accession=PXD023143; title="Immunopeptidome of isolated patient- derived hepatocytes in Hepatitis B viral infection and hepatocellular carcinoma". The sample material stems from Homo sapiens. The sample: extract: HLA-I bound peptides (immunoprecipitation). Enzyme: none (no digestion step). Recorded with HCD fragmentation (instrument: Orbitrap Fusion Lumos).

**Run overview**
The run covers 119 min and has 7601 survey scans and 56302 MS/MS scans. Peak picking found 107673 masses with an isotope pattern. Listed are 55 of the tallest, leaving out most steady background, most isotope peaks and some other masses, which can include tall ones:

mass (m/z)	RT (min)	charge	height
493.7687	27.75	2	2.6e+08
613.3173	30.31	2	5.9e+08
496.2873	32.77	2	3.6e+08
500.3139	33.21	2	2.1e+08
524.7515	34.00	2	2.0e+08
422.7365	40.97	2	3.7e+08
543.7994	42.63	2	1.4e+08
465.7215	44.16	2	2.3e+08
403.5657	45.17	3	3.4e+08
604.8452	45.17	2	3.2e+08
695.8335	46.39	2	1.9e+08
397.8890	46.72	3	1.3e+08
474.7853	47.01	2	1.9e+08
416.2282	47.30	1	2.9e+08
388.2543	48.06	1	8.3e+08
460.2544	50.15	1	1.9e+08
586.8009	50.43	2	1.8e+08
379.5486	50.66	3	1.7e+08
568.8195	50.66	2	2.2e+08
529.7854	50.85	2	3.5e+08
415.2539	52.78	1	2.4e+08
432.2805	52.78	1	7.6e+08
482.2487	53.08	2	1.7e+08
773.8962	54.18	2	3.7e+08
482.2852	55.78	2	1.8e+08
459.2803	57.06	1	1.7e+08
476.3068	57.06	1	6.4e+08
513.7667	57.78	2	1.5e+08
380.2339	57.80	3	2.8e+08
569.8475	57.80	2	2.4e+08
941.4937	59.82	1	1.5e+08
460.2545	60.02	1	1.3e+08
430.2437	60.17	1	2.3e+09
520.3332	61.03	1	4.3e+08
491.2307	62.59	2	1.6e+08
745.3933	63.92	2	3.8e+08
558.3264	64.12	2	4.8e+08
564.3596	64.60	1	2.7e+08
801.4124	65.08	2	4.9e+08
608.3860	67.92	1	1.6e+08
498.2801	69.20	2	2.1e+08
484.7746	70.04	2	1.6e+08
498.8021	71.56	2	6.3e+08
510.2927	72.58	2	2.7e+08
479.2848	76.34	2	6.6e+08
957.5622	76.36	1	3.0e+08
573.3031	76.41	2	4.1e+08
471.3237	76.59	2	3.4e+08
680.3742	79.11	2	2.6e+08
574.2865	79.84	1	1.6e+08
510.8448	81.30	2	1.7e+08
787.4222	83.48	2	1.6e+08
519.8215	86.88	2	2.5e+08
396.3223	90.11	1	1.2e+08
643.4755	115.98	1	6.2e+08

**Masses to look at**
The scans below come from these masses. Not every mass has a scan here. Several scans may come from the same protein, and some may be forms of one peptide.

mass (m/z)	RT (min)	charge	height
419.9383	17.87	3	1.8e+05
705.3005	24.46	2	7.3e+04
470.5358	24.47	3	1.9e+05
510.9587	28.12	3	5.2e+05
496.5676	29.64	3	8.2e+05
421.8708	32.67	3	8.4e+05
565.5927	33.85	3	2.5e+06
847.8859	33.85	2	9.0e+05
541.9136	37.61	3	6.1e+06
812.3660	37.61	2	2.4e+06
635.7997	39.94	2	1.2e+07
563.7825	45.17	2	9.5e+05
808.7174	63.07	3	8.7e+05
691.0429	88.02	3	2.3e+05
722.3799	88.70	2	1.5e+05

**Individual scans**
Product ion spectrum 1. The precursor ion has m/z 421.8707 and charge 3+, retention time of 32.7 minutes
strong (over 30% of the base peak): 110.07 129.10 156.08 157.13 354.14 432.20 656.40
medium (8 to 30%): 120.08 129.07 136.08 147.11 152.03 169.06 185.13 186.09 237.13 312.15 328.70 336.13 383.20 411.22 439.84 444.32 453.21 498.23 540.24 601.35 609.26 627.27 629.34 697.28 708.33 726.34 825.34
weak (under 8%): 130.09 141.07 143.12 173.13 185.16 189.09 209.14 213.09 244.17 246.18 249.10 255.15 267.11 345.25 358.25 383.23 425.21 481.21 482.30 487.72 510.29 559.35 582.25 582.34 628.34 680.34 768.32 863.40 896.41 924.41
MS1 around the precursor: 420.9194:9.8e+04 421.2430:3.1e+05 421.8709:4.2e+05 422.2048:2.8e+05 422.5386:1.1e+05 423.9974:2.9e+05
Ranked matches: {"AISEHVEDAGVH": "confident"}
Peak labels: 110.07 = imm H | 129.07 = int. AG | 156.08 = y1 | 157.13 = a2 | 185.13 = b2 | 237.13 = y2-H2O | 244.17 = a3 | 249.10 = int. EH-H2O | 255.15 = y2 | 267.11 = int. EH | 336.13 = int. SEH-H2O | 354.14 = int. SEH | 383.20 = y4 | 432.20 = y8^2 | 453.21 = int. SEHV | 481.21 = int. HVED | 487.72 = y9-H2O^2 | 498.23 = y5 | 540.24 = y10^2 | 609.26 = y6-H2O | 627.27 = y6 | 708.33 = y7-H2O | 726.34 = y7 | 863.40 = y8

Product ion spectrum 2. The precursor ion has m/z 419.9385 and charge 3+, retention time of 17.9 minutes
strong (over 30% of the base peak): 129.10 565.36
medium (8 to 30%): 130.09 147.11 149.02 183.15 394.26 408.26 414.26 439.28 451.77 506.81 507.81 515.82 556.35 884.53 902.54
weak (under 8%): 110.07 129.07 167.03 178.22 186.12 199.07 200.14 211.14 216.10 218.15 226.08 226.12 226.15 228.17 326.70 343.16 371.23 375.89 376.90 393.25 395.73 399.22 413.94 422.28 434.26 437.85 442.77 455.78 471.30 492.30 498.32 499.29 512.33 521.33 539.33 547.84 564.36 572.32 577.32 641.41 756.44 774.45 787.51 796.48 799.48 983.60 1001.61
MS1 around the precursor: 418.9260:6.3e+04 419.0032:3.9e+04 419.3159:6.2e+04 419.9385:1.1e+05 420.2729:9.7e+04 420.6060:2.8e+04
Ranked matches: {"KVKDATRKIAK": "confident"}
Peak labels: 129.10 = y1-H2O | 130.09 = y1-NH3 | 147.11 = y1 | 200.14 = y2-H2O | 211.14 = b2-NH3 | 218.15 = y2 | 228.17 = b2 | 394.26 = y7^2 | 413.94 = parent-H2O^3 | 414.26 = parent-NH3^3 | 442.77 = y8-H2O^2 | 451.77 = y8^2 | 455.78 = b8-NH3^2 | 471.30 = b4 | 506.81 = y9-H2O^2 | 515.82 = y9^2 | 547.84 = b10-NH3^2 | 556.35 = b10^2 | 565.36 = y10^2 | 787.51 = y7 | 799.48 = b7 | 884.53 = y8-H2O | 902.54 = y8

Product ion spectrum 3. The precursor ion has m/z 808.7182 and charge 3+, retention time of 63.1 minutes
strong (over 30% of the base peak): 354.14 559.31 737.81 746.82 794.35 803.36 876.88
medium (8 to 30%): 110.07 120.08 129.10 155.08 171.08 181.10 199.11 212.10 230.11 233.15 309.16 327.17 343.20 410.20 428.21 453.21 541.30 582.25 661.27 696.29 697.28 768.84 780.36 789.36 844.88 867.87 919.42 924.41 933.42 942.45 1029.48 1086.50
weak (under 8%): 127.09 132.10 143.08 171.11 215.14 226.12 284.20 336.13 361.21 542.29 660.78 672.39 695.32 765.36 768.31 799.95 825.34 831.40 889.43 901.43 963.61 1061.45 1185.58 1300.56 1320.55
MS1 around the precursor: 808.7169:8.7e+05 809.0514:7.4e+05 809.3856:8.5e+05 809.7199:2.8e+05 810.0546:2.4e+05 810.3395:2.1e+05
Ranked matches: {"SEHVEDAGVHSGDATLM(ox)LPTQTI": "confident"}
Peak labels: 110.07 = imm H | 132.10 = y1 | 171.11 = int. PT-CO | 181.10 = int. PT-H2O | 199.11 = int. PT | 212.10 = int. TQ-H2O | 215.14 = y2-H2O | 230.11 = int. TQ | 233.15 = y2 | 309.16 = int. PTQ-H2O | 327.17 = int. PTQ | 336.13 = b3-H2O | 343.20 = y3-H2O | 354.14 = b3 | 361.21 = y3 | 428.21 = int. PTQT | 453.21 = b4 | 541.30 = y5-H2O | 542.29 = y5-NH3 | 559.31 = y5 | 582.25 = b5 | 660.78 = b13^2 | 661.27 = b13^2 iso1 | 672.39 = y6 | 696.29 = b14^2 | 697.28 = b6 | 737.81 = b15-H2O^2 | 746.82 = b15^2 | 768.31 = b7 | 794.35 = b16-H2O^2 | 803.36 = b16^2 | 825.34 = b8 | 867.87 = b17-H2O^2 | 876.88 = b17^2 | 924.41 = b9 | 933.42 = b18^2 | 1320.55 = b13

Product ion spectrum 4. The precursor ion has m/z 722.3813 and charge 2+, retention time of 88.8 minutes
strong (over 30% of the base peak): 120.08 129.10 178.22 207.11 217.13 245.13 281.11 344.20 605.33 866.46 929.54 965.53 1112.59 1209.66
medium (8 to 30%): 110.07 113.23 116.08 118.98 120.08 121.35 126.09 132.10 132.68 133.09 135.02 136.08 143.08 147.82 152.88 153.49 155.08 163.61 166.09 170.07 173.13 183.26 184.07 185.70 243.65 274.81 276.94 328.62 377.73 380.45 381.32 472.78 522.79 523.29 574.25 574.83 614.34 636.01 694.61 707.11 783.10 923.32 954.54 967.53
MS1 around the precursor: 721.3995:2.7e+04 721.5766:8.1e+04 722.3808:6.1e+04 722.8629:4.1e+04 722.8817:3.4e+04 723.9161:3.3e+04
Ranked matches: {"SFPFVSKTLGVDF": "fairly confident"}
Peak labels: 120.08 = imm F | 166.09 = y1 | 207.11 = a2 | 281.11 = y2 | 344.20 = int. PFV | 605.33 = y11^2 | 866.46 = y8 | 965.53 = y9 | 1112.59 = y10 | 1209.66 = y11

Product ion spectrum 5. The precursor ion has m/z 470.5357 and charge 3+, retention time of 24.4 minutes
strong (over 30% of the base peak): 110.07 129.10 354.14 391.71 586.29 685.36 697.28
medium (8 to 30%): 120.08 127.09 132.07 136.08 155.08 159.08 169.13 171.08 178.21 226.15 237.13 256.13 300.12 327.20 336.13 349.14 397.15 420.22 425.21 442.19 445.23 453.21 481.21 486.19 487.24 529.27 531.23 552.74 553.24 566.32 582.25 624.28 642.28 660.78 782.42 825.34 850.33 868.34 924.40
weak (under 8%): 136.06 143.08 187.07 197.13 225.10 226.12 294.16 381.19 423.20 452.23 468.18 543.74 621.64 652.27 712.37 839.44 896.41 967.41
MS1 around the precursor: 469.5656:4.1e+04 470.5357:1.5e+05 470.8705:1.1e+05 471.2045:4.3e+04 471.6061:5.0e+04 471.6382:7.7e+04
Against scan 3, the neutral mass is about 1014.55 Da lighter. Shared peaks include that scan's b3, b4, b5, b6, b8, b9 and b13^2.
Ranked matches: {"SEHVEDAGVHSGDA": "confident"}
Peak labels: 110.07 = imm H | 187.07 = y2-H2O | 294.16 = int. GVH | 336.13 = b3-H2O | 349.14 = b6^2 | 354.14 = b3 | 381.19 = int. GVHS | 397.15 = int. HSGD | 425.21 = a4 | 453.21 = b4 | 468.18 = y5-H2O | 481.21 = int. HVED | 486.19 = y5 | 531.23 = b10^2 | 582.25 = b5 | 624.28 = y7-H2O | 642.28 = y7 | 660.78 = b13^2 | 697.28 = b6 | 825.34 = b8 | 896.41 = a9 | 924.40 = b9

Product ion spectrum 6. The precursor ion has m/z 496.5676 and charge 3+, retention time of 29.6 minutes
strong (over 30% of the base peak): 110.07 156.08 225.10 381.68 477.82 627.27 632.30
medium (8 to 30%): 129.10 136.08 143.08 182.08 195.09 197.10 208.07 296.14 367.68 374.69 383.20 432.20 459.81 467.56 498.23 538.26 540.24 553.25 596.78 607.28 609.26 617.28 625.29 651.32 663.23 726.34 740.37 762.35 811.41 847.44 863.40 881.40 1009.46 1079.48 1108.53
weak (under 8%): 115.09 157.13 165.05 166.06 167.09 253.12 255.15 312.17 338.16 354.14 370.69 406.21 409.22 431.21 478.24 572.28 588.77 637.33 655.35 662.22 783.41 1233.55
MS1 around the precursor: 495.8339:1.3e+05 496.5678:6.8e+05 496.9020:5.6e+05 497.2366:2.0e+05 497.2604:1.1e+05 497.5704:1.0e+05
Compared with scan 1, this peptide measures about 224.09 Da heavier. Shared peaks include that scan's y2, y4, y5, y6, y7, y8, y8^2 and y10^2. Shifted by that mass: scan 1's b2 to 409.22 (b4 here).
Ranked matches: {"SHAISEHVEDAGVH": "confident"}
Peak labels: 110.07 = imm H | 156.08 = y1 | 197.10 = a2 | 225.10 = b2 | 255.15 = y2 | 296.14 = b3 | 312.17 = y3 | 354.14 = int. SEH | 381.68 = b7^2 | 383.20 = y4 | 409.22 = b4 | 431.21 = b8^2 | 432.20 = y8^2 | 467.56 = y13^3 | 478.24 = b5-H2O | 498.23 = y5 | 540.24 = y10^2 | 553.25 = b10^2 | 588.77 = b11^2 | 596.78 = y11^2 | 607.28 = b6-H2O | 609.26 = y6-H2O | 617.28 = b12^2 | 625.29 = b6 | 627.27 = y6 | 632.30 = y12^2 | 726.34 = y7 | 762.35 = b7 | 863.40 = y8 | 1079.48 = y10 | 1233.55 = b12

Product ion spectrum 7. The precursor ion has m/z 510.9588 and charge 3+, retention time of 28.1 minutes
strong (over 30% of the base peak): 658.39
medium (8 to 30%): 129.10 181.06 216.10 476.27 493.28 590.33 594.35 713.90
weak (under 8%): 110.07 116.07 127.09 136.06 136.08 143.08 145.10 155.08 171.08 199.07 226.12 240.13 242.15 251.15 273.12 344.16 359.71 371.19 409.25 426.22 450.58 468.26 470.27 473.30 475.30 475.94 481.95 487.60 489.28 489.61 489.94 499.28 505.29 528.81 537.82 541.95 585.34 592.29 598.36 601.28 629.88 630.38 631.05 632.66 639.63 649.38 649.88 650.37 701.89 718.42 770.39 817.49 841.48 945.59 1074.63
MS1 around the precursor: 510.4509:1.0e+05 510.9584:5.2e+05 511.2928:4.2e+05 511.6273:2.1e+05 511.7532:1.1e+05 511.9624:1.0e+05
Ranked matches: {"SQGAIEKVKDATRK": "confident"}
Peak labels: 129.10 = y1-H2O | 199.07 = b2-NH3 | 216.10 = b2 | 242.15 = int. GAI | 273.12 = b3 | 344.16 = b4 | 359.71 = y6^2 | 371.19 = int. GAIE | 409.25 = y7^2 | 473.30 = y8^2 | 475.30 = y4 | 481.95 = y13^3 | 505.29 = parent-NH3^3 | 528.81 = y9-H2O^2 | 537.82 = y9^2 | 590.33 = y5 | 629.88 = y11^2 | 630.38 = y11^2 iso1 | 649.38 = y12-H2O^2 | 649.88 = y12-H2O^2 iso1 | 658.39 = y12^2 | 713.90 = y13-NH3^2 | 718.42 = y6 | 817.49 = y7 | 945.59 = y8 | 1074.63 = y9

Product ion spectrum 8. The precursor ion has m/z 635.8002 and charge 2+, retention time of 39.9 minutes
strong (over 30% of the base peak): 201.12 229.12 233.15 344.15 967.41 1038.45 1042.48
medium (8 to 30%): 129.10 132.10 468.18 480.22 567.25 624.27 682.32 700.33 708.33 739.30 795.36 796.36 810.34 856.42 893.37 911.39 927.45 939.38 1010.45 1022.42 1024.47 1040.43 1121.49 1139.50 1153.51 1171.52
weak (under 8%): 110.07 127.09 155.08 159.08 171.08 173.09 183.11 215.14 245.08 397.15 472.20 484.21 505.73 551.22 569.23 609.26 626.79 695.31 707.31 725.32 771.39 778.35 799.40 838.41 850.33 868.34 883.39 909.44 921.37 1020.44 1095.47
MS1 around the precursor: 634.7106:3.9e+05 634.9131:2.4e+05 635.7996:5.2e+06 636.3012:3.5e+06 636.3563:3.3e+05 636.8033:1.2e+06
Ranked matches: {"VEDAGVHSGDATL": "confident"}
Peak labels: 110.07 = imm H | 132.10 = y1 | 155.08 = int. AT-H2O | 173.09 = int. AT | 201.12 = a2 | 215.14 = y2-H2O | 229.12 = b2 | 233.15 = y2 | 245.08 = int. ED | 344.15 = b3 | 397.15 = int. HSGD | 472.20 = b5 | 484.21 = b10^2 | 626.79 = parent-H2O^2 | 682.32 = y7-H2O | 700.33 = y7 | 708.33 = b7 | 795.36 = b8 | 799.40 = y8 | 838.41 = y9-H2O | 856.42 = y9 | 909.44 = y10-H2O | 927.45 = y10 | 967.41 = b10 | 1010.45 = a11 | 1020.44 = b11-H2O | 1024.47 = y11-H2O | 1038.45 = b11 | 1042.48 = y11 | 1121.49 = b12-H2O | 1139.50 = b12 | 1153.51 = y12-H2O | 1171.52 = y12

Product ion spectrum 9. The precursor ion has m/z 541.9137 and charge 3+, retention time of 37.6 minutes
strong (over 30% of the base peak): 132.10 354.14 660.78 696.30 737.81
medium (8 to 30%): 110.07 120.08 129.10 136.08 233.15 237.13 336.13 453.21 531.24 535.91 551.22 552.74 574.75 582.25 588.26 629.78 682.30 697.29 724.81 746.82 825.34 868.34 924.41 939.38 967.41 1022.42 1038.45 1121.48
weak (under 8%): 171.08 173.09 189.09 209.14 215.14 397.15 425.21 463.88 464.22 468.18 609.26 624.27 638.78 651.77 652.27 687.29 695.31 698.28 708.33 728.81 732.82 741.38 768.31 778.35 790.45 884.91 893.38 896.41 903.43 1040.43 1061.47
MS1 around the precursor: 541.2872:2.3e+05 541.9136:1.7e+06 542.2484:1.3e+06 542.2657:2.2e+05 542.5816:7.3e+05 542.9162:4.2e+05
Compared with scan 5, the neutral mass is about 214.13 Da heavier. The peaks in common include that scan's b3, b4, b5, b8, b9, b10^2 and b13^2.
Ranked matches: {"SEHVEDAGVHSGDATL": "confident"}
Peak labels: 110.07 = imm H | 132.10 = y1 | 173.09 = int. AT | 189.09 = a2 | 209.14 = int. HV-CO | 215.14 = y2-H2O | 233.15 = y2 | 237.13 = int. HV | 336.13 = b3-H2O | 354.14 = b3 | 397.15 = int. HSGD | 425.21 = a4 | 453.21 = b4 | 531.24 = b10^2 | 535.91 = parent-H2O^3 | 574.75 = b11^2 | 582.25 = b5 | 651.77 = b13-H2O^2 | 652.27 = b13-H2O^2 iso1 | 660.78 = b13^2 | 687.29 = b14-H2O^2 | 696.30 = b14^2 | 737.81 = b15-H2O^2 | 746.82 = b15^2 | 768.31 = b7 | 825.34 = b8 | 896.41 = a9 | 924.41 = b9 | 1061.47 = b10

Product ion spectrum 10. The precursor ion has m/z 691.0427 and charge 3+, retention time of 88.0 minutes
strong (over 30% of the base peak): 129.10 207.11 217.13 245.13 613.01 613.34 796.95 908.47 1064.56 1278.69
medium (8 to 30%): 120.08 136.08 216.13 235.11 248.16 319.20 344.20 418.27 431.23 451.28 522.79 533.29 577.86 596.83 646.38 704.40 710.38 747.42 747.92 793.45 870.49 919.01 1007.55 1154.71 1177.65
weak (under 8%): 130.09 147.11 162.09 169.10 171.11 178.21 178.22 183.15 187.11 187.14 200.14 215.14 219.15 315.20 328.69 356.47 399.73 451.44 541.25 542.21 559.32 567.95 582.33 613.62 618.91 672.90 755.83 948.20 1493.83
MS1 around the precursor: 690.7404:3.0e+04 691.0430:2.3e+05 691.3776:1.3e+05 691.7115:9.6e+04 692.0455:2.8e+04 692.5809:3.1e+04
Against scan 4, this peptide measures about 627.36 Da heavier. Moved by the same mass, divided by the ion's charge: scan 4's y1 to 793.45 (y7 here), y2 to 908.47 (y8 here), y8 to 1493.83 (y14 here), y11^2 to 919.01 (y17^2 here).
Ranked matches: {"SFPFVSKTLGVDFIDVATK": "confident"}
Peak labels: 120.08 = imm F | 129.10 = y1-H2O | 130.09 = y1-NH3 | 147.11 = y1 | 169.10 = int. VS-H2O | 171.11 = int. LG | 187.11 = int. VS | 187.14 = int. TL-CO | 207.11 = a2 | 215.14 = int. TL | 216.13 = int. SK | 217.13 = int. FP-CO | 235.11 = b2 | 245.13 = int. FP | 248.16 = y2 | 315.20 = int. VSK | 319.20 = y3 | 344.20 = int. PFV | 418.27 = y4 | 431.23 = int. PFVS | 533.29 = y5 | 559.32 = int. PFVSK | 582.33 = b11^2 | 613.01 = y17^3 | 613.34 = y17^3 iso1 | 646.38 = y6 | 747.42 = y14^2 | 747.92 = y14^2 iso1 | 793.45 = y7 | 796.95 = y15^2 | 870.49 = y16^2 | 908.47 = y8 | 919.01 = y17^2 | 1007.55 = b9 | 1064.56 = b10 | 1177.65 = y11 | 1278.69 = b12 | 1493.83 = y14

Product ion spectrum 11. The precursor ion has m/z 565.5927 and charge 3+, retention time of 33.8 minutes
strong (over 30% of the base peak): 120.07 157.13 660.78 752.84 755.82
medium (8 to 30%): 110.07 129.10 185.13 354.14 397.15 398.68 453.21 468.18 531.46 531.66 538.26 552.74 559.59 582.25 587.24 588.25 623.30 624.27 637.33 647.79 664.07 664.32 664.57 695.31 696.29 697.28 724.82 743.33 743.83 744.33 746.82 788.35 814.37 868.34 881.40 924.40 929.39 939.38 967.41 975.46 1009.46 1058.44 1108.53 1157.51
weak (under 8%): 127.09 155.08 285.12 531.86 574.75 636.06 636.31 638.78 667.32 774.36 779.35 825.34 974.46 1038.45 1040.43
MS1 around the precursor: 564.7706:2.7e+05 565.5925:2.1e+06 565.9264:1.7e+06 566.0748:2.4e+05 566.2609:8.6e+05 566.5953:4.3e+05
Relative to scan 1, this peptide measures about 431.17 Da heavier. The peaks in common include that scan's b2. Shifted by that mass: that scan's y1 to 587.24 (y6 here), y4 to 814.37 (y9 here), y5 to 929.39 (y10 here), y6 to 1058.44 (y11 here), y7 to 1157.51 (y12 here).
Ranked matches: {"AISEHVEDAGVHSGDAT": "confident"}
Peak labels: 110.07 = imm H | 120.07 = y1 | 157.13 = a2 | 185.13 = b2 | 285.12 = y6-H2O^2 | 354.14 = int. SEH | 397.15 = int. HSGD | 398.68 = y9-H2O^2 | 453.21 = int. SEHV | 538.26 = b5 | 559.59 = parent-H2O^3 | 587.24 = y6 | 623.30 = b12^2 | 637.33 = b6 | 638.78 = y13-H2O^2 | 647.79 = y13^2 | 743.33 = y8 | 743.83 = b15-H2O^2 | 744.33 = b15-H2O^2 iso1 | 746.82 = y15-H2O^2 | 752.84 = b15^2 | 755.82 = y15^2 | 779.35 = b16-H2O^2 | 788.35 = b16^2 | 814.37 = y9 | 881.40 = b8 | 929.39 = y10 | 1009.46 = b10 | 1040.43 = y11-H2O | 1058.44 = y11 | 1108.53 = b11 | 1157.51 = y12

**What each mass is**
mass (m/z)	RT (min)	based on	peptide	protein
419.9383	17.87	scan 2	KVKDATRKIAK	CPS1
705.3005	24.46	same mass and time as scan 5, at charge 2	SEHVEDAGVHSGDA	CPS1
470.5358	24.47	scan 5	SEHVEDAGVHSGDA	CPS1
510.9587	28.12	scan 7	SQGAIEKVKDATRK	CPS1
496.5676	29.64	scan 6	SHAISEHVEDAGVH	CPS1
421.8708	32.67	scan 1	AISEHVEDAGVH	CPS1
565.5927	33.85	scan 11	AISEHVEDAGVHSGDAT	CPS1
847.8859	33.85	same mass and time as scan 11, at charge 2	AISEHVEDAGVHSGDAT	CPS1
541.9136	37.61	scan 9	SEHVEDAGVHSGDATL	CPS1
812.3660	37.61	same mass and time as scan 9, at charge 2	SEHVEDAGVHSGDATL	CPS1
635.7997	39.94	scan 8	VEDAGVHSGDATL	CPS1
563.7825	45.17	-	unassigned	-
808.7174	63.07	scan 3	SEHVEDAGVHSGDATLM(ox)LPTQTI	CPS1
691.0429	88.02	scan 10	SFPFVSKTLGVDFIDVATK	CPS1
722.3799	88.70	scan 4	SFPFVSKTLGVDF	CPS1

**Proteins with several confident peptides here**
- Scans 1, 2, 3, 4, 5, 6, 7, 8, 9, 10 and 11: 11 peptides of Carbamoyl-phosphate synthase [ammonia], mitochondrial (CPS1, P31327). These scans cover residues 1189-1232 and 1263-1281 of its 1500 residues.